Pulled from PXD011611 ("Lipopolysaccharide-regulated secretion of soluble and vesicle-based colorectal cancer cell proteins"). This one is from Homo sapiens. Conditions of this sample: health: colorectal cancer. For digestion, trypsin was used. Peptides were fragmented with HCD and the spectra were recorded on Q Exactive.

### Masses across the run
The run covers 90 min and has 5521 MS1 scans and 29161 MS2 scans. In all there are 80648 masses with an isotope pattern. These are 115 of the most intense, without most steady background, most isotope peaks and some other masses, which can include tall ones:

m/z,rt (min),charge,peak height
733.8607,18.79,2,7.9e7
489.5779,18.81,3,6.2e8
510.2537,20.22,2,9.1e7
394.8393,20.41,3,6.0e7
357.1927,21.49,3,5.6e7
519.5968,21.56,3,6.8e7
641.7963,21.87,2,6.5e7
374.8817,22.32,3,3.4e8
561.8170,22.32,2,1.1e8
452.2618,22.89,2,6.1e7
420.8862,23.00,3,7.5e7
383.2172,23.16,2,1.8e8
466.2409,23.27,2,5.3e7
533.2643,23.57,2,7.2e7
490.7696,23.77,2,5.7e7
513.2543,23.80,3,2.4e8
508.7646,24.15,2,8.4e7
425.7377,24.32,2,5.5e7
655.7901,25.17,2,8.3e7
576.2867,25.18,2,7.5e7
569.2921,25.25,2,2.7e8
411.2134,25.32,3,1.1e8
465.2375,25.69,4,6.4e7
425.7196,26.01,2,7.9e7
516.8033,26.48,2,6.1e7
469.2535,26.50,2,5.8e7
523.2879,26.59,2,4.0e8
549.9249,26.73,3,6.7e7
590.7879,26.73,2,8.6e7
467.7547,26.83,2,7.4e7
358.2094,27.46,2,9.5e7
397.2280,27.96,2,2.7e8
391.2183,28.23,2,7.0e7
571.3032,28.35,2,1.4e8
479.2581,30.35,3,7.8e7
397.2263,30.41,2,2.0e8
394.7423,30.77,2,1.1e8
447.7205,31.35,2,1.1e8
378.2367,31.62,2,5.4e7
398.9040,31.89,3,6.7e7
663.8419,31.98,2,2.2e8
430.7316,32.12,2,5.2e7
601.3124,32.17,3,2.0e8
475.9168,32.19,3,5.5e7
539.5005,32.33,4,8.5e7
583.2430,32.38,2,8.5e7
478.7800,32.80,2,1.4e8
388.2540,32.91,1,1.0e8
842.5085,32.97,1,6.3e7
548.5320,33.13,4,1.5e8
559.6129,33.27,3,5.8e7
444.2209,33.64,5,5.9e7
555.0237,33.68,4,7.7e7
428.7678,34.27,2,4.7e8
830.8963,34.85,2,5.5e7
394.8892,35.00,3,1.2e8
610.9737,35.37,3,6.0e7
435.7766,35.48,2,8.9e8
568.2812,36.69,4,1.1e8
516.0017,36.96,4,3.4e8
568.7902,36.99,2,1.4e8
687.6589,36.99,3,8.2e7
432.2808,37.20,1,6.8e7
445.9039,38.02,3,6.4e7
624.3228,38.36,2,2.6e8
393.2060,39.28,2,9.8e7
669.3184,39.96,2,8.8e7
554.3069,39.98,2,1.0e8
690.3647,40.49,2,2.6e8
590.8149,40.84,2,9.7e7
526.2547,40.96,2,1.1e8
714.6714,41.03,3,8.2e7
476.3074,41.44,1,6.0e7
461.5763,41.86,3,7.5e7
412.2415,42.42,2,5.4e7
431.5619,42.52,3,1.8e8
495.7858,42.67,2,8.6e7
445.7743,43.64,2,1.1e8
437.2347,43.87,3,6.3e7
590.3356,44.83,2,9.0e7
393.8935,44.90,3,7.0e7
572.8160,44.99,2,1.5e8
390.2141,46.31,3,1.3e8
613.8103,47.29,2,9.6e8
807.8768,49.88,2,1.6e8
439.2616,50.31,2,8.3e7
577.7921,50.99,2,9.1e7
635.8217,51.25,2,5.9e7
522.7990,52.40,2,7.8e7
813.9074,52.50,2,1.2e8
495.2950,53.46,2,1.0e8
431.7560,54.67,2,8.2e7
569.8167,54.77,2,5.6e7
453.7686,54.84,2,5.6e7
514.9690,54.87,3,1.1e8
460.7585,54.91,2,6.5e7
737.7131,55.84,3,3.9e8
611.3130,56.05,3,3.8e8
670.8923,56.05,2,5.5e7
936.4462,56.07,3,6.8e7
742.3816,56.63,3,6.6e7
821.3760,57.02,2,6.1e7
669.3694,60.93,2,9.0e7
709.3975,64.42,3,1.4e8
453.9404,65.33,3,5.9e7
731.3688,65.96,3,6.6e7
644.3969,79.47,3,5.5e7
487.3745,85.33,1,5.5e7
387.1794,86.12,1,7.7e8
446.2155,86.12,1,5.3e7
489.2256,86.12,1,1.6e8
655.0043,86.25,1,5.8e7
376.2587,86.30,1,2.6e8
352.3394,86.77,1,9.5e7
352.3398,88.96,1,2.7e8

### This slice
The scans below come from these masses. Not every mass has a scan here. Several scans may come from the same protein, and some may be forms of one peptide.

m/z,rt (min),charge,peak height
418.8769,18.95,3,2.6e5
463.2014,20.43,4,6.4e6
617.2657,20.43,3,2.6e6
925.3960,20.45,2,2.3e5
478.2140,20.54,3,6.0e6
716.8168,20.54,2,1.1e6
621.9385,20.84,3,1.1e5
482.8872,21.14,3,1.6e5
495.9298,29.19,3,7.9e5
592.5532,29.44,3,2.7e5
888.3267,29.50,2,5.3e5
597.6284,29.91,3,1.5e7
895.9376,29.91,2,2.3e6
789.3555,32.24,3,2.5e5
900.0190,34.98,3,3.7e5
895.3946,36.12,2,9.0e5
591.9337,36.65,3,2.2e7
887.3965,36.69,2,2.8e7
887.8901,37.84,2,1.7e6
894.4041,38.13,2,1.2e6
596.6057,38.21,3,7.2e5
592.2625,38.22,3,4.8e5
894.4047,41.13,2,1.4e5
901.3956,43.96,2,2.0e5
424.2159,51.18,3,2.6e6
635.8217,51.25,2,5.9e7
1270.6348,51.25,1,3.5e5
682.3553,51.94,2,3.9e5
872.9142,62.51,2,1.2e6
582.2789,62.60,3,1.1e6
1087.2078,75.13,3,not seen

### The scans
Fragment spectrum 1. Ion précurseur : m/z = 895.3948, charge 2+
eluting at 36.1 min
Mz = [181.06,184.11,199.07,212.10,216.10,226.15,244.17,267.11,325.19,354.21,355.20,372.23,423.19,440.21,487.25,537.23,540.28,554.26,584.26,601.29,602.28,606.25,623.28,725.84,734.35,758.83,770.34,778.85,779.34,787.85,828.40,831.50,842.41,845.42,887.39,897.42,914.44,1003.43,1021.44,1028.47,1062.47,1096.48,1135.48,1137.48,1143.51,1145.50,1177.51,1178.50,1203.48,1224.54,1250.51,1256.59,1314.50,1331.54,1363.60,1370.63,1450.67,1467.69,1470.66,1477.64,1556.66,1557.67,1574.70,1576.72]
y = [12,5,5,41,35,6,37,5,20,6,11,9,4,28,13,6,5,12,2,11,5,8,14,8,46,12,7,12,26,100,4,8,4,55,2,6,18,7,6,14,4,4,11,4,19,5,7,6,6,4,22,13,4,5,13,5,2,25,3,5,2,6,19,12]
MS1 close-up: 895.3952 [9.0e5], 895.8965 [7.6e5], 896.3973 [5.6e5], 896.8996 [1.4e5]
Fragment annotation:
- 244.17: y(2)
- 372.23: y(3)
- 487.25: y(4)
- 601.29: y(5)
- 1021.44: y(8)
- 1135.48: y(9)
- 1250.51: y(10)
- 1363.60: y(11)
- 1477.64: y(12)
- 1574.70: y(13)
- 787.85: y(13)++
- 216.10: b(2)
- 540.28: b(5)
- 226.15: y(2)-H2O
- 354.21: y(3)-H2O
- 355.20: y(3)-NH3
- 584.26: y(5)-NH3
- 1003.43: y(8)-H2O
- 1557.67: y(13)-NH3
- 778.85: y(13)-H2O++
- 779.34: y(13)-NH3++
- 199.07: b(2)-NH3
- 184.11: int. PN-CO
- 212.10: int. PN
- 325.19: int. PNL
- 440.21: int. PNLD
- 554.26: int. PNLDN
Best match: SQPNLDNC(+57.02)P(+15.99)FNDQPK [55%]; alternatively anything else [45%]
Protein: Cystatin-D (CST5, P28325), if the peptide is right

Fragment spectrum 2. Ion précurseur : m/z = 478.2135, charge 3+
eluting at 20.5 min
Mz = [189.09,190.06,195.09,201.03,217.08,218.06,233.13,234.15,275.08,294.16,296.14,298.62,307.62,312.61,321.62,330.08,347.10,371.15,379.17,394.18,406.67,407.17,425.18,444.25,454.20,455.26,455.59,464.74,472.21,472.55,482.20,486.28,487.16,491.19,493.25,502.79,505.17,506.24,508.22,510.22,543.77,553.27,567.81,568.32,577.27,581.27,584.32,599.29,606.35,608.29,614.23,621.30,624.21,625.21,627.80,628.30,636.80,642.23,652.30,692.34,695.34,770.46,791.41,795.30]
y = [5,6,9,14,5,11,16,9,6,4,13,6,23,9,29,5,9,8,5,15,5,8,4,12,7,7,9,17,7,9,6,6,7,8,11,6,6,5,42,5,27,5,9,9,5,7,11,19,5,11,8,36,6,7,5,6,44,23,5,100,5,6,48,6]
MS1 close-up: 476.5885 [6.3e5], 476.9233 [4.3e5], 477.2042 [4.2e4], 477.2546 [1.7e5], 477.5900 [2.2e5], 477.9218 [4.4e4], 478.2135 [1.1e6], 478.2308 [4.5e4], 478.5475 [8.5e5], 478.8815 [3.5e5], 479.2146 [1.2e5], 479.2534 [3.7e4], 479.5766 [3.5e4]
Fragment annotation:
- 234.15: y(2)
- 394.18: y(3)
- 508.22: y(4)
- 621.30: y(5)
- 692.34: y(6)
- 791.41: y(7)
- 464.74: y(8)++
- 493.25: y(9)++
- 543.77: y(10)++
- 608.29: y(11)++
- 636.80: y(12)++
- 218.06: b(2)
- 347.10: b(3)
- 505.17: b(5)
- 642.23: b(6)
- 321.62: b(6)++
- 371.15: b(7)++
- 406.67: b(8)++
- 491.19: y(4)-NH3
- 599.29: y(11)-H2O++
- 627.80: y(12)-H2O++
- 628.30: y(12)-NH3++
- 487.16: b(5)-H2O
- 624.21: b(6)-H2O
- 312.61: b(6)-H2O++
- 190.06: a(2)
- 614.23: a(6)
- 472.21: precursor-H2O+++
- 195.09: int. GH
- 275.08: int. NC(+57.02)
- 294.16: int. GHV
- 296.14: int. TGH
- 425.18: int. ETGH
- 472.55: precursor-H2O+++ isotope
Best match: C(+57.02)GETGHVAINC(+57.02)SK [99%]
Protein: CCHC-type zinc finger nucleic acid binding protein (CNBP, P62633)

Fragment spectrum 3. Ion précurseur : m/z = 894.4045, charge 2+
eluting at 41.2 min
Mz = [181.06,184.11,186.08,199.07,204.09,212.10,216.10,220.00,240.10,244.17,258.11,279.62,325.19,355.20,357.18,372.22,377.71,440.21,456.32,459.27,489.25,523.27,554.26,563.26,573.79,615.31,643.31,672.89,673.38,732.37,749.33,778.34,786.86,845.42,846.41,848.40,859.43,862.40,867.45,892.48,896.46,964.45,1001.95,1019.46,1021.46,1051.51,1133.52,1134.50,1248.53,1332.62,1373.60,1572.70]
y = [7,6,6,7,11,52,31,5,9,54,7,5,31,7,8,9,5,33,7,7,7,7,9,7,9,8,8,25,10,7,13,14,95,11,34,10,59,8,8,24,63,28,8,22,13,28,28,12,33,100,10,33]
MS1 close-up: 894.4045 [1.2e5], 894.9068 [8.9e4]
Fragment annotation: -
Best match: no reliable match

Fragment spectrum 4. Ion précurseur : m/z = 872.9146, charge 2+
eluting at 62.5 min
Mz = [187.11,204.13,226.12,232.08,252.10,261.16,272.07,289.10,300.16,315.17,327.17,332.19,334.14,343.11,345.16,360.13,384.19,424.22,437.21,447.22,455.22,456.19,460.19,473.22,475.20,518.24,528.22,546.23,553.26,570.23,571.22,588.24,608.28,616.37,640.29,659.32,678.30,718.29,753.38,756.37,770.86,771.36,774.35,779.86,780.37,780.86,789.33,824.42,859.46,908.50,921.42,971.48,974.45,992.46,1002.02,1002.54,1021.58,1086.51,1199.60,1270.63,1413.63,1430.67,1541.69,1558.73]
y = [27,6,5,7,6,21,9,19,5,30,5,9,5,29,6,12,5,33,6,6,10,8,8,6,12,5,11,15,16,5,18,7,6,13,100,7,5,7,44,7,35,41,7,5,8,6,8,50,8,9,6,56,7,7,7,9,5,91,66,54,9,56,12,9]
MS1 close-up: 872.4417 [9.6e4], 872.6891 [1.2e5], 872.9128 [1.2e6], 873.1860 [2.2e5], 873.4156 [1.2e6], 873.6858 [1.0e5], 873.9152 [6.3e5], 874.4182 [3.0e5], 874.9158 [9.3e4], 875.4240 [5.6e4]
Fragment annotation:
- 261.16: y(2)
- 424.22: y(3)
- 553.26: y(4)
- 640.29: y(5)
- 753.38: y(6)
- 824.42: y(7)
- 971.48: y(8)
- 1086.51: y(9)
- 1199.60: y(10)
- 1270.63: y(11)
- 1430.67: y(12)
- 1558.73: y(13)
- 779.86: y(13)++
- 187.11: b(2)
- 315.17: b(3)
- 475.20: b(4)
- 546.23: b(5)
- 659.32: b(6)
- 774.35: b(7)
- 921.42: b(8)
- 992.46: b(9)
- 1413.63: y(12)-NH3
- 1541.69: y(13)-NH3
- 770.86: y(13)-H2O++
- 528.22: b(5)-H2O
- 974.45: b(9)-H2O
- 518.24: a(5)
- 232.08: int. C(+57.02)A
- 289.10: int. QC(+57.02)
- 300.16: int. ALD
- 332.19: int. FAI
- 334.14: int. DFA
- 345.16: int. C(+57.02)AL
- 360.13: int. QC(+57.02)A
- 460.19: int. C(+57.02)ALD
- 473.22: int. QC(+57.02)AL
- 771.36: y(13)-H2O++ isotope
Best match: SVQC(+57.02)ALDFAISEYNK [99%]
Protein: Cystatin-D (CST5, P28325)

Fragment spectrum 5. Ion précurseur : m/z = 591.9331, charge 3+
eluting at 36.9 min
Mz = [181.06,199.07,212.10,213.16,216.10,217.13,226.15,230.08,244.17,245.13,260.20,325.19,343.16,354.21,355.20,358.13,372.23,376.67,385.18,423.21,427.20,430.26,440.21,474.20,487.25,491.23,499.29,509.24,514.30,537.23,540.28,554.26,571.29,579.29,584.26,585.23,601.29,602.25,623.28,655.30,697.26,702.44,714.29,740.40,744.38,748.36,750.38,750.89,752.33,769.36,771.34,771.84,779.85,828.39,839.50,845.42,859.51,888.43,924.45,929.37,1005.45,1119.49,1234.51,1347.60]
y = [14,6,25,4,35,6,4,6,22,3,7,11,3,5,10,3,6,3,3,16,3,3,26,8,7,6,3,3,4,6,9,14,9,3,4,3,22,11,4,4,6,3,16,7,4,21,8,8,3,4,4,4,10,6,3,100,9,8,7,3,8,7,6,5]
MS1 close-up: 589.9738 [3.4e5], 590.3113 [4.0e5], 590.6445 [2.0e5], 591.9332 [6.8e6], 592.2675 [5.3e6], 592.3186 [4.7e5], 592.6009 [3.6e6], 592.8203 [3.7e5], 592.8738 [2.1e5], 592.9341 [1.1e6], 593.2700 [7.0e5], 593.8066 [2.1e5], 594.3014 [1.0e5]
Fragment annotation:
- 244.17: y(2)
- 372.23: y(3)
- 487.25: y(4)
- 601.29: y(5)
- 748.36: y(6)
- 845.42: y(7)
- 423.21: y(7)++
- 1005.45: y(8)
- 1119.49: y(9)
- 1234.51: y(10)
- 1347.60: y(11)
- 779.85: y(13)++
- 216.10: b(2)
- 427.20: b(4)
- 540.28: b(5)
- 655.30: b(6)
- 769.36: b(7)
- 929.37: b(8)
- 226.15: y(2)-H2O
- 354.21: y(3)-H2O
- 355.20: y(3)-NH3
- 584.26: y(5)-NH3
- 828.39: y(7)-NH3
- 771.34: y(13)-NH3++
- 199.07: b(2)-NH3
- 752.33: b(7)-NH3
- 212.10: int. PN
- 217.13: int. PF-CO
- 230.08: int. DN
- 245.13: int. PF
- 325.19: int. PNL
- 343.16: int. NLD
- 358.13: int. NDQ
- 440.21: int. PNLD
- 474.20: int. PFND
- 554.26: int. PNLDN
- 602.25: int. PFNDQ
- 714.29: int. PNLDNC(+57.02)
- 771.84: y(13)-NH3++ isotope
Best match: SQPNLDNC(+57.02)PFNDQPK [99%]
Protein: Cystatin-D (CST5, P28325)

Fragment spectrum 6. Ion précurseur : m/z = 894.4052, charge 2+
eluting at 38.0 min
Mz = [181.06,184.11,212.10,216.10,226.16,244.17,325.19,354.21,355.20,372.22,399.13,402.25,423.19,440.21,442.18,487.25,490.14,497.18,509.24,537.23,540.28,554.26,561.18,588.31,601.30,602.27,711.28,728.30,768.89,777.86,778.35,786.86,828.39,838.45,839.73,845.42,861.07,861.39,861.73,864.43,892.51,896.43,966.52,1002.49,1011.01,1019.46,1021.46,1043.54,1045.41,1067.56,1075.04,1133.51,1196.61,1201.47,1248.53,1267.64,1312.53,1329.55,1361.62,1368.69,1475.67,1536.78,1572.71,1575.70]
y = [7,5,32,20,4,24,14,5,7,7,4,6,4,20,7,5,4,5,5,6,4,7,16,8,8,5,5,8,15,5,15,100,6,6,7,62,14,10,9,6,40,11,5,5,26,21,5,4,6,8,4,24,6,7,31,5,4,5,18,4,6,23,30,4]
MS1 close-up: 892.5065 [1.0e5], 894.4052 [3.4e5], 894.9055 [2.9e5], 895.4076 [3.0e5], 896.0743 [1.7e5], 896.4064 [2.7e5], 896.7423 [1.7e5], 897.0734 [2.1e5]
Relative to scan 5, the neutral mass is about 14.02 Da heavier. Recurring here: that scan's b(2), b(5), y(2), y(3), y(4), y(5) and y(7). Moved by the same mass, divided by the ion's charge: that scan's y(8) to 1019.46, y(9) to 1133.51, y(10) to 1248.53, y(11) to 1361.62, y(13)++ to 786.86.
Fragment annotation:
- 244.17: y(2)
- 372.22: y(3)
- 487.25: y(4)
- 601.30: y(5)
- 845.42: y(7)
- 1019.46: y(8)
- 1133.51: y(9)
- 1248.53: y(10)
- 1361.62: y(11)
- 1475.67: y(12)
- 1572.71: y(13)
- 786.86: y(13)++
- 216.10: b(2)
- 540.28: b(5)
- 226.16: y(2)-H2O
- 354.21: y(3)-H2O
- 355.20: y(3)-NH3
- 828.39: y(7)-NH3
- 777.86: y(13)-H2O++
- 778.35: y(13)-NH3++
- 184.11: int. PN-CO
- 212.10: int. PN
- 325.19: int. PNL
- 440.21: int. PNLD
- 554.26: int. PNLDN
- 728.30: int. PNLDNC(+71.04)
Best match: SQPNLDNC(+71.04)PFNDQPK [90%]
Protein: Cystatin-D (CST5, P28325)

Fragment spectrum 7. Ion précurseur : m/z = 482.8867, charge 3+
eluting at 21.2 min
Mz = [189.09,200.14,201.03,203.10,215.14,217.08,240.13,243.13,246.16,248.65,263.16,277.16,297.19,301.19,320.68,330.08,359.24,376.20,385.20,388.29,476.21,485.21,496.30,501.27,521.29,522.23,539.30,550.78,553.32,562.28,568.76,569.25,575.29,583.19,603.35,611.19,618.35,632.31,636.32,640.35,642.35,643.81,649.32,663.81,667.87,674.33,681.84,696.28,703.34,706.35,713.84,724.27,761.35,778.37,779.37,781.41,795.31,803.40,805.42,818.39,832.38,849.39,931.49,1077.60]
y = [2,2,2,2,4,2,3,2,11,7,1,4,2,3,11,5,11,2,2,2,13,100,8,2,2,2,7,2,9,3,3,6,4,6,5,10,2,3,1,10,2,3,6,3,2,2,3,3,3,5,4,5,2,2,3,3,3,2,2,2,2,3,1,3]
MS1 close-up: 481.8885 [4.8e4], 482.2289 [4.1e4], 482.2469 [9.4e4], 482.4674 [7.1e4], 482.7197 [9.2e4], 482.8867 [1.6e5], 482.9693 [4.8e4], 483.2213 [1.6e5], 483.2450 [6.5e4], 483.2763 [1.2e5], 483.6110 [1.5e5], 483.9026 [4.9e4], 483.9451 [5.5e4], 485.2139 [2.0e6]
Fragment annotation:
- 522.23: y(4)
- 706.35: y(6)
- 805.42: y(7)
- 550.78: y(10)++
- 643.81: y(12)++
Best match: C(+57.02)GETGHVAINC(+71.04)SK [35%]; alternatively anything else [65%]
Protein: CCHC-type zinc finger nucleic acid binding protein (CNBP, P62633), if the peptide is right

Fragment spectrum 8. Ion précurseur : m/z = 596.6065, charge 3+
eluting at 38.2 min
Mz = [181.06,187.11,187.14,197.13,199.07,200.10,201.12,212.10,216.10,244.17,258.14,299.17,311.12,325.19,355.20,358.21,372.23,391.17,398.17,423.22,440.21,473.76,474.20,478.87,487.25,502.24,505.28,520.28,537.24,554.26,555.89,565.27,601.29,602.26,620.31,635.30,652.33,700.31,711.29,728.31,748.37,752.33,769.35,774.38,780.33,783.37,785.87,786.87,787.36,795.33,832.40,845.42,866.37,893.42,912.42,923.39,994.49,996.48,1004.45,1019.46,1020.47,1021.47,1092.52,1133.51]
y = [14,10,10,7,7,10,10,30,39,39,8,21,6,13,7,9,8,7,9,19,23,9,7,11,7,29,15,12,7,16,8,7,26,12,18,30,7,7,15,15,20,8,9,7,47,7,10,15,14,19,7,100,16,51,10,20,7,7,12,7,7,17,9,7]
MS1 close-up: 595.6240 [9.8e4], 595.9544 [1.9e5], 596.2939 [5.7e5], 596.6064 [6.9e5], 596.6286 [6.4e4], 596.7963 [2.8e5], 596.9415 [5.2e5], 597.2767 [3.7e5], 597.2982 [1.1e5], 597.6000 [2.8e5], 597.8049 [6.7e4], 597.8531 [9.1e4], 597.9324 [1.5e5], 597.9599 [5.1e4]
The same neutral mass as scan 6, at another charge and at about the same time. The peaks in common include that scan's y(2), y(3), y(4), y(5), y(7), y(8), y(9) and y(13)++.
Fragment annotation:
- 244.17: y(2)
- 372.23: y(3)
- 487.25: y(4)
- 601.29: y(5)
- 748.37: y(6)
- 845.42: y(7)
- 423.22: y(7)++
- 1019.46: y(8)
- 1133.51: y(9)
- 786.87: y(13)++
- 216.10: b(2)
- 769.35: b(7)
- 355.20: y(3)-NH3
- 199.07: b(2)-NH3
- 752.33: b(7)-NH3
- 325.19: int. PNL
- 440.21: int. PNLD
- 474.20: int. PFND
- 554.26: int. PNLDN
- 602.26: int. PFNDQ
- 728.31: int. PNLDNC(+71.04)
- 1020.47: y(8) isotope
Best match: SQPNLDNC(+71.04)PFNDQPK [90%]
Protein: Cystatin-D (CST5, P28325)

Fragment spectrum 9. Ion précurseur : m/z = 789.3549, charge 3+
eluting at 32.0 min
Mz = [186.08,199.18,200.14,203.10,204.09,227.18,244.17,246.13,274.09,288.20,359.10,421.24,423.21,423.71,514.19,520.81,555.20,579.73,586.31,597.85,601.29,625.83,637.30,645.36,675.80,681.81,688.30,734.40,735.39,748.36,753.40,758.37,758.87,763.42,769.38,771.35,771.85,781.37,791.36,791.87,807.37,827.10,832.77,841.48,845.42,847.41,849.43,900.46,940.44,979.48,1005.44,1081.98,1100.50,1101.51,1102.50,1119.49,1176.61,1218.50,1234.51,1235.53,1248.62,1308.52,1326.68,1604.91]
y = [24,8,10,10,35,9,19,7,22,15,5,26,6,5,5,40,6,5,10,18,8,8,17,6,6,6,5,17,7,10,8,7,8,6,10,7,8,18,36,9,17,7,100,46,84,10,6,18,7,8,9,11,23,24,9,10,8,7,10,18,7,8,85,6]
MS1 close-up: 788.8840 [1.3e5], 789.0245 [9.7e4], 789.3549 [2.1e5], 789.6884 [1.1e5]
Fragment annotation:
- 244.17: y(2)
- 601.29: y(5)
- 748.36: y(6)
- 845.42: y(7)
- 423.21: y(7)++
- 1005.44: y(8)
- 1119.49: y(9)
- 1234.51: y(10)
- 1081.98: y(18)++
- 203.10: b(2)
- 807.37: b(7)
- 1235.53: y(10) isotope
Best match: TTC(+57.02)TKSQPNLDNC(+57.02)PFNDQPK picked at isotope +1 [85%]; alternatively TTC(+57.02)TKSQPN(+0.98)LDNC(+57.02)PFNDQPK [5%]
A deamidated peptide is hard to tell from a heavier isotope of the unmodified one.
Protein: Cystatin-D (CST5, P28325)

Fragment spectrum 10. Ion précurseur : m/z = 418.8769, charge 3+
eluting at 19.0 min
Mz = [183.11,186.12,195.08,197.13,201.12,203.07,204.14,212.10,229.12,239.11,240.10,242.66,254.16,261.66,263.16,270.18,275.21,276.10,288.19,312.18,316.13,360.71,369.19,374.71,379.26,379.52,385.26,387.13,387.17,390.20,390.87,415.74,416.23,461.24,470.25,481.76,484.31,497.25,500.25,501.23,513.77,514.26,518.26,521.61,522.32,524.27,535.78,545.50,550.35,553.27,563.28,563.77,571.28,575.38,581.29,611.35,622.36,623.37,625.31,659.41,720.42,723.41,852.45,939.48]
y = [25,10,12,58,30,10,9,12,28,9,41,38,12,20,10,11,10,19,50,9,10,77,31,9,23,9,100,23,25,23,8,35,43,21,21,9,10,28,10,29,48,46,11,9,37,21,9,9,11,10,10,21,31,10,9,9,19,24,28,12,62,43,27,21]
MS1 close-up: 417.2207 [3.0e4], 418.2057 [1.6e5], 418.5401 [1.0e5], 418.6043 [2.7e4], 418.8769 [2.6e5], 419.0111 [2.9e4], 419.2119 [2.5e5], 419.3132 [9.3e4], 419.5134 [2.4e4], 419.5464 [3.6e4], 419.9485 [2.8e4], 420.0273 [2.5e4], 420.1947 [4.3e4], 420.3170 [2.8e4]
Fragment annotation:
- 275.21: y(2)
- 622.36: y(5)
- 723.41: y(6)
- 852.45: y(7)
- 939.48: y(8)
- 470.25: y(8)++
- 513.77: y(9)++
- 571.28: y(10)++
- 229.12: b(2)
- 659.41: y(6)-CH4SO
- 461.24: y(8)-H2O++
- 481.76: y(9)-CH4SO++
- 201.12: a(2)
Best match: LDSSETTM(+15.99)VKK [90%]
Protein: SUMO-activating enzyme subunit 1 (SAE1, Q9UBE0)
Looks chimeric with: RPDQQLQGEGK (3+, m/z 419.22): y(2) 204.14, b(2) 254.16, b(3) 369.19, y(4) 390.20, b(4) 497.25, y(5) 518.26, b(5) 625.31

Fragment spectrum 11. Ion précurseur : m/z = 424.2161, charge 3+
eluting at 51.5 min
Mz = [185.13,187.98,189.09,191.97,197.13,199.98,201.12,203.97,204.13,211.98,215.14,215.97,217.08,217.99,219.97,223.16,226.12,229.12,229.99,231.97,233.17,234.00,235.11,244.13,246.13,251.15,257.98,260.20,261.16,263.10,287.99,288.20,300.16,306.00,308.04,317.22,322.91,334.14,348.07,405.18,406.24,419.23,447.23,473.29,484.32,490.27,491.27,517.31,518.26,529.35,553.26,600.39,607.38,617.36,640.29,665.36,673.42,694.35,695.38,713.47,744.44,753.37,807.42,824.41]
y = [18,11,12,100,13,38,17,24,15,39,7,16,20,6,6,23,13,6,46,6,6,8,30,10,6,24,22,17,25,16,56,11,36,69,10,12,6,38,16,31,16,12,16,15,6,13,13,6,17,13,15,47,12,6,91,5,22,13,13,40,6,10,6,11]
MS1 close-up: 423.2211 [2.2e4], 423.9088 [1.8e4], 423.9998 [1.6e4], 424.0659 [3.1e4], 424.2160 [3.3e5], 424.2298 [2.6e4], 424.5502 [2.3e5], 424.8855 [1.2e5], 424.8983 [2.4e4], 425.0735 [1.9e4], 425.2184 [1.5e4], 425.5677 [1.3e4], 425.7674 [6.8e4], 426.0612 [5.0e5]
Relative to scan 4, the neutral mass is about 474.19 Da lighter. Shared peaks include that scan's y(2), y(4), y(5), y(6) and y(7). Shifted by that mass: that scan's b(6) to 185.13 (b(2) here), b(7) to 300.16 (b(3) here), b(8) to 447.23 (b(4) here), b(9) to 518.26 (b(5) here).
Fragment annotation:
- 261.16: y(2)
- 553.26: y(4)
- 640.29: y(5)
- 753.37: y(6)
- 824.41: y(7)
- 185.13: b(2)
- 300.16: b(3)
- 447.23: b(4)
- 518.26: b(5)
- 244.13: y(2)-NH3
- 419.23: a(4)
- 490.27: a(5)
Best match: ALDFAISEYNK [99%]
Protein: Cystatin-D (CST5, P28325)

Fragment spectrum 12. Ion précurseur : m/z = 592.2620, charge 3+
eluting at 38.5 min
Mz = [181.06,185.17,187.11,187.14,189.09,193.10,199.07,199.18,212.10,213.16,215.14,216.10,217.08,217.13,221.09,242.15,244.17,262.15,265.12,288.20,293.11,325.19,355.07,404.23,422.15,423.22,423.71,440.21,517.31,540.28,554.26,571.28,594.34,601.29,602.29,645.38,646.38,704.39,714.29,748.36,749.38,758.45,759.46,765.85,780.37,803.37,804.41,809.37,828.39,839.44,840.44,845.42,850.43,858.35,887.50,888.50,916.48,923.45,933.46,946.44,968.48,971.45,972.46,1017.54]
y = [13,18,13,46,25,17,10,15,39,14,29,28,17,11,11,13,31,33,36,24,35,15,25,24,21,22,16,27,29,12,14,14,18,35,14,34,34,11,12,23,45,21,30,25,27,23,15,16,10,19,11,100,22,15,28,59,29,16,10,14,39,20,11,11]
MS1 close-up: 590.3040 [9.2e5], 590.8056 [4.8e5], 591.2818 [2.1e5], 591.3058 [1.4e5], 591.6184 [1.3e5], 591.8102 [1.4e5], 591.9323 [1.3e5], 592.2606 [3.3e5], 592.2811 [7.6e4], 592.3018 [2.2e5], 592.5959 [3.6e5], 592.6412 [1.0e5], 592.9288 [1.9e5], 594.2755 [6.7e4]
Fragment annotation:
- 244.17: y(2)
- 601.29: y(5)
- 748.36: y(6)
- 845.42: y(7)
- 423.22: y(7)++
- 216.10: b(2)
- 540.28: b(5)
- 828.39: y(7)-NH3
- 199.07: b(2)-NH3
Best match: SQPNLDN(+0.98)C(+57.02)PFNDQPK [50%]; alternatively SQPN(+0.98)LDNC(+57.02)PFNDQPK [15%]; alternatively SQ(+0.98)PNLDNC(+57.02)PFNDQPK [10%]; alternatively SQPNLDNC(+57.02)PFNDQPK picked at isotope +1 [10%]; alternatively anything else [15%]
Protein: Cystatin-D (CST5, P28325)

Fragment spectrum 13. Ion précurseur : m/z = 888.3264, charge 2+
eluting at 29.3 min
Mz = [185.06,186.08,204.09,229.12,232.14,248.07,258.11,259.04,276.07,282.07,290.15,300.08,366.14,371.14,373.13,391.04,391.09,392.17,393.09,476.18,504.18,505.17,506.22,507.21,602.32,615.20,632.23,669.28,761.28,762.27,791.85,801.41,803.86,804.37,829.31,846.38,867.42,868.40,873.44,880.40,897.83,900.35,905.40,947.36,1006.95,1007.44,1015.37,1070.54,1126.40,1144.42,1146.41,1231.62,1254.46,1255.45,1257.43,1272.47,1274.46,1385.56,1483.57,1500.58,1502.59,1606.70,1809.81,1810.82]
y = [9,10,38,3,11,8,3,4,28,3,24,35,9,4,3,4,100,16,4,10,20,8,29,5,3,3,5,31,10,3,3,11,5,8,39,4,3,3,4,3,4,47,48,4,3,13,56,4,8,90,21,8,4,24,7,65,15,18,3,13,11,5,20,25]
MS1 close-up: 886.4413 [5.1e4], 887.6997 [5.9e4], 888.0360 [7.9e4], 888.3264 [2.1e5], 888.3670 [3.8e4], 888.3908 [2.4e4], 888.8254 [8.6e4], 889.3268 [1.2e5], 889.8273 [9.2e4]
Fragment annotation:
- 232.14: y(2)
- 392.17: y(3)
- 506.22: y(4)
- 669.28: y(5)
- 829.31: y(6)
- 900.35: y(7)
- 1015.37: y(8)
- 1144.42: y(9)
- 1272.47: y(10)
- 1385.56: y(11)
- 1500.58: y(12)
- 276.07: b(2)
- 391.09: b(3)
- 504.18: b(4)
- 632.23: b(5)
- 761.28: b(6)
- 1126.40: y(9)-H2O
- 1254.46: y(10)-H2O
- 1255.45: y(10)-NH3
- 1483.57: y(12)-NH3
- 615.20: b(5)-NH3
- 248.07: a(2)
- 476.18: a(4)
- 229.12: int. DL
- 258.11: int. QE
- 373.13: int. QED
Best match: DC(+57.02)DLQEDAC(+57.02)YNC(+57.02)GR [99%]
Protein: CCHC-type zinc finger nucleic acid binding protein (CNBP, P62633)

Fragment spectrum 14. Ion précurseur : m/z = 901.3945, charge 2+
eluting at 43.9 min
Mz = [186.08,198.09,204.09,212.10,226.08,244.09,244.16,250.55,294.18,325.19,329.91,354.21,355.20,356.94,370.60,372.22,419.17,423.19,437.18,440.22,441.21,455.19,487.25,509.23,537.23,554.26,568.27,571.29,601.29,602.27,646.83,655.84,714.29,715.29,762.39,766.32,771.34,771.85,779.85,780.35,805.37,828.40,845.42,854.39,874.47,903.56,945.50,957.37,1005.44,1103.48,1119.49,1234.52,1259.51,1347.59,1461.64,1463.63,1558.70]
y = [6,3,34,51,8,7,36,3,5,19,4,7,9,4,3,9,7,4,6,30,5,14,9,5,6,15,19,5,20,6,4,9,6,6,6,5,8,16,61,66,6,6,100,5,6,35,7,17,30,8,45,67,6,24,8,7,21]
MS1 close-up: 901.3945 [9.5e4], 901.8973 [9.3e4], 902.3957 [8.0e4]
Fragment annotation:
- 244.16: y(2)
- 372.22: y(3)
- 487.25: y(4)
- 601.29: y(5)
- 845.42: y(7)
- 1005.44: y(8)
- 1119.49: y(9)
- 1234.52: y(10)
- 1347.59: y(11)
- 1461.64: y(12)
- 1558.70: y(13)
- 779.85: y(13)++
- 244.09: b(2)
- 455.19: b(4)
- 568.27: b(5)
- 957.37: b(8)
- 354.21: y(3)-H2O
- 355.20: y(3)-NH3
- 771.34: y(13)-NH3++
- 226.08: b(2)-H2O
- 437.18: b(4)-H2O
- 212.10: int. PN
- 325.19: int. PNL
- 440.22: int. PNLD
- 554.26: int. PNLDN
- 714.29: int. PNLDNC(+57.02)
- 780.35: y(13)++ isotope
Best match: S(+27.99)QPNLDNC(+57.02)PFNDQPK [45%]; alternatively (+27.99)-SQPNLDNC(+57.02)PFNDQPK [45%]
Same sequence; the site is what is uncertain.
Protein: Cystatin-D (CST5, P28325)

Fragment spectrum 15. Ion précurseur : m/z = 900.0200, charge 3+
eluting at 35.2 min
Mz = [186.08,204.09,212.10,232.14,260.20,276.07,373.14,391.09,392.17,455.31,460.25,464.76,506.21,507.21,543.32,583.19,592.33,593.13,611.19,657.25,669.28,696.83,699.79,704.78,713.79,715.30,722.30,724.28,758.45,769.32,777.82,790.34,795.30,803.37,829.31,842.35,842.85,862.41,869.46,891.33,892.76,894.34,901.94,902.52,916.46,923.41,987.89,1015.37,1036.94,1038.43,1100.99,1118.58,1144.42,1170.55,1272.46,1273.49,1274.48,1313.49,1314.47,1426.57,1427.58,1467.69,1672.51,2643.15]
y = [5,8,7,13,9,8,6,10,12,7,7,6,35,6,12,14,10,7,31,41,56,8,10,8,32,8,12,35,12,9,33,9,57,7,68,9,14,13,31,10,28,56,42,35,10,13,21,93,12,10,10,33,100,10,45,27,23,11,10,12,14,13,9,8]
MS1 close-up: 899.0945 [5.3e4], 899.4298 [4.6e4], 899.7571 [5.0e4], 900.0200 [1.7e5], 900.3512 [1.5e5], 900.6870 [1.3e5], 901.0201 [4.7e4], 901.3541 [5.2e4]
Compared with scan 13, the neutral mass is about 922.40 Da heavier. The peaks in common include scan 13's y(2), y(3), y(4), y(5), y(6), y(8), y(9) and y(10). Shifted by that mass: scan 13's b(3) to 1313.49 (b(12) here), b(4) to 1426.57 (b(13) here).
Fragment annotation:
- 232.14: y(2)
- 392.17: y(3)
- 506.21: y(4)
- 669.28: y(5)
- 829.31: y(6)
- 1015.37: y(8)
- 1144.42: y(9)
- 1272.46: y(10)
- 987.89: y(16)++
- 611.19: b(6)
- 724.28: b(7)
- 795.30: b(8)
- 923.41: b(9)
- 1038.43: b(10)
- 1313.49: b(12)
- 657.25: b(12)++
- 1426.57: b(13)
- 713.79: b(13)++
- 777.82: b(14)++
- 842.35: b(15)++
- 704.78: b(13)-H2O++
- 769.32: b(14)-NH3++
- 891.33: b(16)-NH3++
- 583.19: a(6)
- 894.34: precursor-NH3+++
- 276.07: int. DC(+57.02)
- 373.14: int. QED
- 391.09: int. DC(+57.02)D
- 842.85: b(15)++ isotope
- 1427.58: b(13) isotope
Best match: C(+39.99)GESGHLAKDC(+57.02)DLQEDAC(+57.02)YNC(+57.02)GR [70%]; alternatively anything else [30%]
Protein: CCHC-type zinc finger nucleic acid binding protein (CNBP, P62633), if the peptide is right

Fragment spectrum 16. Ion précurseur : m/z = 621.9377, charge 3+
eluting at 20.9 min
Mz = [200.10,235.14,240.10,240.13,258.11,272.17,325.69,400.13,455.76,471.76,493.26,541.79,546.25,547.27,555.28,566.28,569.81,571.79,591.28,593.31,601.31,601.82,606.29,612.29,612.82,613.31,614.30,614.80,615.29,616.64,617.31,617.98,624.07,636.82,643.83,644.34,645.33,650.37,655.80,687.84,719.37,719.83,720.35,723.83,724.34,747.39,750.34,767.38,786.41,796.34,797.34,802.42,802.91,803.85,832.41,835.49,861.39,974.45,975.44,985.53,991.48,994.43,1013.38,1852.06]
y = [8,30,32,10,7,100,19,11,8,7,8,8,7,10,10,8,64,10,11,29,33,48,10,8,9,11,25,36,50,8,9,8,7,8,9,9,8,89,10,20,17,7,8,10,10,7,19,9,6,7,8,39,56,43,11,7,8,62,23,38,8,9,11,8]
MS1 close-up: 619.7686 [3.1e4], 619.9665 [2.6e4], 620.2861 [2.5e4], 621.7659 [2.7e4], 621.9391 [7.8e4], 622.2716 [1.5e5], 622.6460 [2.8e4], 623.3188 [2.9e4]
Fragment annotation: -
Best match: none found

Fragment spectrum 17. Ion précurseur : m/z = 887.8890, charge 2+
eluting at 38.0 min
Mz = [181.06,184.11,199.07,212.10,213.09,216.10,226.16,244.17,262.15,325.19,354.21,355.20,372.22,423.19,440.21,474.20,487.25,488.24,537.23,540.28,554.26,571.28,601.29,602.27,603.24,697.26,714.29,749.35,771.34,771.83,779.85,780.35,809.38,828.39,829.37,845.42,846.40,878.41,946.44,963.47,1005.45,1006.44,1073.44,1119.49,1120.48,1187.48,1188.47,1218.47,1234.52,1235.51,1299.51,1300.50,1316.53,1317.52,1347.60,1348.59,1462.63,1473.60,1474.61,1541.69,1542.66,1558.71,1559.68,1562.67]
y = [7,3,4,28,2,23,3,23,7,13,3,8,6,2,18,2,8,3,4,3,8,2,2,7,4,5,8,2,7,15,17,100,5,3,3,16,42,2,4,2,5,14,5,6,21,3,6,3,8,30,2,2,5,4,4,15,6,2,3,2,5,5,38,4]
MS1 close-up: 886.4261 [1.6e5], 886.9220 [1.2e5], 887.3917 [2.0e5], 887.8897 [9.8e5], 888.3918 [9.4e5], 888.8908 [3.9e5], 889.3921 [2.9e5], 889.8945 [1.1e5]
Relative to scan 5, the neutral mass is about 0.99 Da heavier. The peaks in common include that scan's b(2), b(5), y(2), y(3) and y(4). Moved by the same mass: scan 5's y(5) to 602.27, y(6) to 749.35, y(7) to 846.40, y(8) to 1006.44, y(9) to 1120.48.
Fragment annotation:
- 244.17: y(2)
- 372.22: y(3)
- 487.25: y(4)
- 602.27: y(5)
- 749.35: y(6)
- 846.40: y(7)
- 1006.44: y(8)
- 1120.48: y(9)
- 1235.51: y(10)
- 1348.59: y(11)
- 1462.63: y(12)
- 1559.68: y(13)
- 780.35: y(13)++
- 216.10: b(2)
- 540.28: b(5)
- 226.16: y(2)-H2O
- 354.21: y(3)-H2O
- 355.20: y(3)-NH3
- 828.39: y(7)-H2O
- 829.37: y(7)-NH3
- 1218.47: y(10)-NH3
- 1542.66: y(13)-NH3
- 771.34: y(13)-H2O++
- 771.83: y(13)-NH3++
- 199.07: b(2)-NH3
- 184.11: int. PN-CO
- 212.10: int. PN
- 325.19: int. PNL
- 440.21: int. PNLD
- 554.26: int. PNLDN
- 603.24: int. PFN(+0.98)DQ
- 714.29: int. PNLDNC(+57.02)
Best match: SQPNLDNC(+57.02)PFN(+0.98)DQPK [95%]
Protein: Cystatin-D (CST5, P28325)

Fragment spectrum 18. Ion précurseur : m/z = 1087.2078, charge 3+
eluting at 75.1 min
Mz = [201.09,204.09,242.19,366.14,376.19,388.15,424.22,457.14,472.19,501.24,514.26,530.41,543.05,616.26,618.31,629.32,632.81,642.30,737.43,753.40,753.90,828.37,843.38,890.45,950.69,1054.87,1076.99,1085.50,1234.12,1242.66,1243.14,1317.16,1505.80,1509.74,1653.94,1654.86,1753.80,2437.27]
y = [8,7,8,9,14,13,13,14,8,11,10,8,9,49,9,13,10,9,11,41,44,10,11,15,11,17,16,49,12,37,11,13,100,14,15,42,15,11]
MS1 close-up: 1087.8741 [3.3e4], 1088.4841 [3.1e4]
Fragment annotation:
- 424.22: y(3)
- 737.43: y(6)
- 1505.80: y(12)
- 753.40: y(12)++
- 242.19: b(2)
- 629.32: b(5)
- 1753.80: b(14)
- 753.90: y(12)++ isotope
Best match: LKEEEFC(+57.02)SFQINEVPWEDKISILNYK picked at isotope +1 [60%]; alternatively anything else [40%]
Protein: Cystatin-D (CST5, P28325), if the peptide is right

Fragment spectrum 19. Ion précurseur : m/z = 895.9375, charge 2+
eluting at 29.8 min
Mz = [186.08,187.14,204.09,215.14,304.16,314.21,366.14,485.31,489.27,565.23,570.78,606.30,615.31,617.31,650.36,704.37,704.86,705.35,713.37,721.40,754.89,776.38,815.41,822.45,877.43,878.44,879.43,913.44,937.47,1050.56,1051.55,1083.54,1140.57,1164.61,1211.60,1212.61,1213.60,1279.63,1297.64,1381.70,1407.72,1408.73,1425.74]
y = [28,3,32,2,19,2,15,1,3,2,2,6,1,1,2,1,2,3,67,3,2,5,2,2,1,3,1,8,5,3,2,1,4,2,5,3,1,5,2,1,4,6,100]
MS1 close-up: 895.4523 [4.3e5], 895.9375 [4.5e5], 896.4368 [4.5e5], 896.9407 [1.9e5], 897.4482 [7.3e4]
Fragment annotation:
- 489.27: y(4)
- 705.35: y(6)
- 776.38: y(7)
- 913.44: y(8)
- 1083.54: y(10)
- 1140.57: y(11)
- 570.78: y(11)++
- 1211.60: y(12)
- 606.30: y(12)++
- 215.14: b(2)
- 650.36: b(7)
- 721.40: b(8)
- 822.45: b(9)
- 937.47: b(10)
- 1050.56: b(11)
- 1164.61: b(12)
- 1279.63: b(13)
- 187.14: a(2)
- 186.08: oxonium HexNAc-H2O
- 204.09: oxonium HexNAc
- 366.14: oxonium HexHexNAc
- 713.37: Y0++
- 1425.74: Y0
Best match: TLAGGIHATDLNDK, carrying O-linked sugar of composition HexNAc1Hex1 (+365.132 Da) at an undetermined site [90%]
Protein: Cystatin-D (CST5, P28325)

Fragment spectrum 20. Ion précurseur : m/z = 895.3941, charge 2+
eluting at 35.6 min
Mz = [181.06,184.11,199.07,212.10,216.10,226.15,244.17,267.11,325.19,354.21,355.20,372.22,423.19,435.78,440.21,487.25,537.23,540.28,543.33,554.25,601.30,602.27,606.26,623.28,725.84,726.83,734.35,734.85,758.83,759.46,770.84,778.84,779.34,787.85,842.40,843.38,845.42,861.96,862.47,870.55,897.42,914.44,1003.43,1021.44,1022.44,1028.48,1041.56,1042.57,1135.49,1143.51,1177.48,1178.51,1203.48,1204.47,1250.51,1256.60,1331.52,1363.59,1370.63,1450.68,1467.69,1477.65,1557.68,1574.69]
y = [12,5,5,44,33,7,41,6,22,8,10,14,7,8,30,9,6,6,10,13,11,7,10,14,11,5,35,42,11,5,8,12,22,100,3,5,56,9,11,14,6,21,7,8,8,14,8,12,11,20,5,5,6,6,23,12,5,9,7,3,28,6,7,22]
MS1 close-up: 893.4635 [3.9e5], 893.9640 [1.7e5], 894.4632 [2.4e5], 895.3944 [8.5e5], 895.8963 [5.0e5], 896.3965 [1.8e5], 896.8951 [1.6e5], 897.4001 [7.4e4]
Compared with scan 5, this peptide measures about 16.00 Da heavier. Shared peaks include that scan's b(2), b(5), y(2), y(3), y(4) and y(5). Moved by the same mass, divided by the ion's charge: scan 5's y(8) to 1021.44, y(9) to 1135.49, y(10) to 1250.51, y(11) to 1363.59, y(13)++ to 787.85.
Fragment annotation:
- 244.17: y(2)
- 372.22: y(3)
- 487.25: y(4)
- 601.30: y(5)
- 1021.44: y(8)
- 1135.49: y(9)
- 1250.51: y(10)
- 1363.59: y(11)
- 1477.65: y(12)
- 1574.69: y(13)
- 787.85: y(13)++
- 216.10: b(2)
- 540.28: b(5)
- 226.15: y(2)-H2O
- 354.21: y(3)-H2O
- 355.20: y(3)-NH3
- 1003.43: y(8)-H2O
- 778.84: y(13)-H2O++
- 779.34: y(13)-NH3++
- 199.07: b(2)-NH3
- 325.19: int. PNL
- 440.21: int. PNLD
- 554.25: int. PNLDN
Best match: SQPNLDNC(+57.02)P(+15.99)FNDQPK [65%]; alternatively anything else [35%]
Protein: Cystatin-D (CST5, P28325), if the peptide is right

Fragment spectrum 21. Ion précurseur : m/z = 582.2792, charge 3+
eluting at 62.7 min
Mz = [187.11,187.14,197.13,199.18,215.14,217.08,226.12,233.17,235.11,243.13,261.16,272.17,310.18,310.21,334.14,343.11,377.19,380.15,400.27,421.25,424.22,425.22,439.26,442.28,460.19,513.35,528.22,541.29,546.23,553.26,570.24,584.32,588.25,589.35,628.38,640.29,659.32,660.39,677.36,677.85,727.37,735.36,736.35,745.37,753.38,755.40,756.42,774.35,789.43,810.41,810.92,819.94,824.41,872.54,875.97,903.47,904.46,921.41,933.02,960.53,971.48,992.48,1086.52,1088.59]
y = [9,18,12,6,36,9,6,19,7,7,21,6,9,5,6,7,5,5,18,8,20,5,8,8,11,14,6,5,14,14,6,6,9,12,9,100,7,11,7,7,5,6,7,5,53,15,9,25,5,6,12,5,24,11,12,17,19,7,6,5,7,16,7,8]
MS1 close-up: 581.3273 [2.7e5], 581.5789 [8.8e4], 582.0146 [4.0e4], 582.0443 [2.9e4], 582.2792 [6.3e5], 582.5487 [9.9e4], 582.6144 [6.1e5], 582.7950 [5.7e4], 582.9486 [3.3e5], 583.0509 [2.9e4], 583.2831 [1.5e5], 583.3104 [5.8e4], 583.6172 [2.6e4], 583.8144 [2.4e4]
The same neutral mass as scan 4, at another charge and at about the same time. The peaks in common include scan 4's y(2), y(3), y(4), y(5), y(6), y(7), y(8) and y(9).
Fragment annotation:
- 261.16: y(2)
- 424.22: y(3)
- 553.26: y(4)
- 640.29: y(5)
- 753.38: y(6)
- 377.19: y(6)++
- 824.41: y(7)
- 971.48: y(8)
- 1086.52: y(9)
- 187.11: b(2)
- 546.23: b(5)
- 659.32: b(6)
- 774.35: b(7)
- 921.41: b(8)
- 735.36: y(6)-H2O
- 736.35: y(6)-NH3
- 528.22: b(5)-H2O
- 217.08: int. SE
- 334.14: int. DFA
- 380.15: int. SEY
- 460.19: int. C(+57.02)ALD
Best match: SVQC(+57.02)ALDFAISEYNK [99%]
Protein: Cystatin-D (CST5, P28325)
Looks chimeric with: EILTLLQGVHQGAGFQDIPKR (4+, m/z 580.83): b(2) 243.13, y(3) 400.27, y(4) 513.35, y(5) 628.38, y(8) 960.53, y(10) 1088.59

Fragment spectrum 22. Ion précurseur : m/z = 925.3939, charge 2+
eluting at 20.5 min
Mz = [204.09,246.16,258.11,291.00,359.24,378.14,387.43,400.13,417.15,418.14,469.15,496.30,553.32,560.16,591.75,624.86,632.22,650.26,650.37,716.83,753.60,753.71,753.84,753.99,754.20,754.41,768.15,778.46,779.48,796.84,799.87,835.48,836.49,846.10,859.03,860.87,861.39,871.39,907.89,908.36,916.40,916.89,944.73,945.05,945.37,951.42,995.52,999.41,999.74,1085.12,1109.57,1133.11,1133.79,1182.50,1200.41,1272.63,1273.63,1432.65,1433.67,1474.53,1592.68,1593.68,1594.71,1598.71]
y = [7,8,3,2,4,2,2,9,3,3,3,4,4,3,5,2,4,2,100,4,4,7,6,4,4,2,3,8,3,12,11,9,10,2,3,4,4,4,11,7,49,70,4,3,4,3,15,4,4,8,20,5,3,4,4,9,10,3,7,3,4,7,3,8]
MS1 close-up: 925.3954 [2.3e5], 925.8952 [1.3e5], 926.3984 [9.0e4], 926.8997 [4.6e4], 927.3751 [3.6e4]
Fragment annotation:
- 246.16: y(2)
- 359.24: y(3)
- 496.30: y(4)
- 553.32: y(5)
- 650.37: y(6)
- 778.46: y(7)
- 835.48: y(8)
- 995.52: y(9)
- 1109.57: y(10)
- 1272.63: y(11)
- 1432.65: y(12)
- 716.83: y(12)++
- 1592.68: y(13)
- 796.84: y(13)++
- 860.87: y(14)++
- 258.11: b(2)
- 418.14: b(3)
- 1200.41: b(9)
- 400.13: b(3)-H2O
- 560.16: b(4)-H2O
- 1474.53: b(12)-NH3
- 916.40: precursor-H2O++
- 916.89: precursor-NH3++
- 1273.63: y(11) isotope
- 1593.68: y(13) isotope
Best match: EQC(+57.02)C(+57.02)YNC(+57.02)GKPGHLAR [90%]
Protein: CCHC-type zinc finger nucleic acid binding protein (CNBP, P62633)

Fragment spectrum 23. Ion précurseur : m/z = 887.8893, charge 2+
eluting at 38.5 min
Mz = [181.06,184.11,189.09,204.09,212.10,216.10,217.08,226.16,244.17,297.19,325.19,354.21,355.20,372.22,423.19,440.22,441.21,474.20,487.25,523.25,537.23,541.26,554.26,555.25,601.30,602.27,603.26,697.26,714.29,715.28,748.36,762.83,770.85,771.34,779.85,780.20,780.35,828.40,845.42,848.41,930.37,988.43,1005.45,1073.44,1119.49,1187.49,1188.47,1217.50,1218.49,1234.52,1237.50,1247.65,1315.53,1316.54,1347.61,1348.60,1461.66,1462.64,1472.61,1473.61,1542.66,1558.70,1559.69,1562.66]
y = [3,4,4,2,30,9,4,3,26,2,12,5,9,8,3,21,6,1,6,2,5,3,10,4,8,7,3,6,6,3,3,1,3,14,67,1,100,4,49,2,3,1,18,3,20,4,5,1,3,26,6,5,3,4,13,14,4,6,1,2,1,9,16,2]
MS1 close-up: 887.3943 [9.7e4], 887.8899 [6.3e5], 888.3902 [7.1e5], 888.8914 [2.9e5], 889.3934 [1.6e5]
Fragment annotation:
- 244.17: y(2)
- 372.22: y(3)
- 487.25: y(4)
- 601.30: y(5)
- 748.36: y(6)
- 845.42: y(7)
- 1005.45: y(8)
- 1119.49: y(9)
- 1234.52: y(10)
- 1347.61: y(11)
- 1462.64: y(12)
- 1559.69: y(13)
- 780.35: y(13)++
- 216.10: b(2)
- 541.26: b(5)
- 930.37: b(8)
- 226.16: y(2)-H2O
- 354.21: y(3)-H2O
- 355.20: y(3)-NH3
- 828.40: y(7)-NH3
- 988.43: y(8)-NH3
- 1217.50: y(10)-NH3
- 1542.66: y(13)-NH3
- 771.34: y(13)-H2O++
- 523.25: b(5)-H2O
- 474.20: int. PFND
Best match: SQPN(+0.98)LDNC(+57.02)PFNDQPK [50%]; alternatively SQ(+0.98)PNLDNC(+57.02)PFNDQPK [45%]
Same sequence; the site is what is uncertain.
Protein: Cystatin-D (CST5, P28325)

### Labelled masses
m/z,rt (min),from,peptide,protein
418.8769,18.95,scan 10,LDSSETTM(+15.99)VKK,SAE1
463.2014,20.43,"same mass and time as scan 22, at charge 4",EQC(+57.02)C(+57.02)YNC(+57.02)GKPGHLAR,CNBP
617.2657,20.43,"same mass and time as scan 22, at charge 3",EQC(+57.02)C(+57.02)YNC(+57.02)GKPGHLAR,CNBP
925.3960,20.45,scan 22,EQC(+57.02)C(+57.02)YNC(+57.02)GKPGHLAR,CNBP
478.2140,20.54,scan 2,C(+57.02)GETGHVAINC(+57.02)SK,CNBP
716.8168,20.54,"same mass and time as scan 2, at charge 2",C(+57.02)GETGHVAINC(+57.02)SK,CNBP
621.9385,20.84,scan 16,unknown,-
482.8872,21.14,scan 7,C(+57.02)GETGHVAINC(+71.04)SK (only a guess),"CNBP, if the peptide is right"
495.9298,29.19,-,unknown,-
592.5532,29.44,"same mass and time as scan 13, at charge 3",DC(+57.02)DLQEDAC(+57.02)YNC(+57.02)GR,CNBP
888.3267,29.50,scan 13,DC(+57.02)DLQEDAC(+57.02)YNC(+57.02)GR,CNBP
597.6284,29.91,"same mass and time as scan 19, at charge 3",TLAGGIHATDLNDK + O-linked sugar of composition HexNAc1Hex1 (+365.132 Da) (site open),CST5
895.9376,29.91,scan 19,TLAGGIHATDLNDK + O-linked sugar of composition HexNAc1Hex1 (+365.132 Da) (site open),CST5
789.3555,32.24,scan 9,TTC(+57.02)TKSQPNLDNC(+57.02)PFNDQPK picked at isotope +1,CST5
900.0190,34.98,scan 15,C(+39.99)GESGHLAKDC(+57.02)DLQEDAC(+57.02)YNC(+57.02)GR (uncertain),"CNBP, if the peptide is right"
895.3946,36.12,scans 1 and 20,SQPNLDNC(+57.02)P(+15.99)FNDQPK (uncertain),"CST5, if the peptide is right"
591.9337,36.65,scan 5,SQPNLDNC(+57.02)PFNDQPK,CST5
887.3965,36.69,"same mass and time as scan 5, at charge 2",SQPNLDNC(+57.02)PFNDQPK,CST5
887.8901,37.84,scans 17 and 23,SQPNLDNC(+57.02)PFN(+0.98)DQPK,CST5
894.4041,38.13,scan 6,SQPNLDNC(+71.04)PFNDQPK,CST5
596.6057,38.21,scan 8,SQPNLDNC(+71.04)PFNDQPK,CST5
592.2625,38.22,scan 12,SQPNLDN(+0.98)C(+57.02)PFNDQPK (modification uncertain),CST5
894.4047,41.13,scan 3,unknown,-
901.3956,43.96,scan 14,S(+27.99)QPNLDNC(+57.02)PFNDQPK (site uncertain),CST5
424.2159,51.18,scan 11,ALDFAISEYNK,CST5
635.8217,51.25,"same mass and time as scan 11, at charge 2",ALDFAISEYNK,CST5
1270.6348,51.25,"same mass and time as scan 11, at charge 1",ALDFAISEYNK,CST5
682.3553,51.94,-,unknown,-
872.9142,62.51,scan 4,SVQC(+57.02)ALDFAISEYNK,CST5
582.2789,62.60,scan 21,SVQC(+57.02)ALDFAISEYNK,CST5
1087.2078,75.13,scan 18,LKEEEFC(+57.02)SFQINEVPWEDKISILNYK picked at isotope +1 (uncertain),"CST5, if the peptide is right"

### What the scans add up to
- Scans 2, 13 and 22: 3 peptides of CCHC-type zinc finger nucleic acid binding protein (CNBP, P62633). These scans cover residues 66-79, 95-109 and 140-152 of its 177 residues. Scans 7 and 15 may belong here too.
- Scans 4, 5, 6, 8, 9, 11, 12, 14, 17, 19, 21 and 23: 5 peptides of Cystatin-D (CST5, P28325). These scans cover residues 29-57 and 93-112 of its 142 residues. Scans 1, 18 and 20 may belong here too.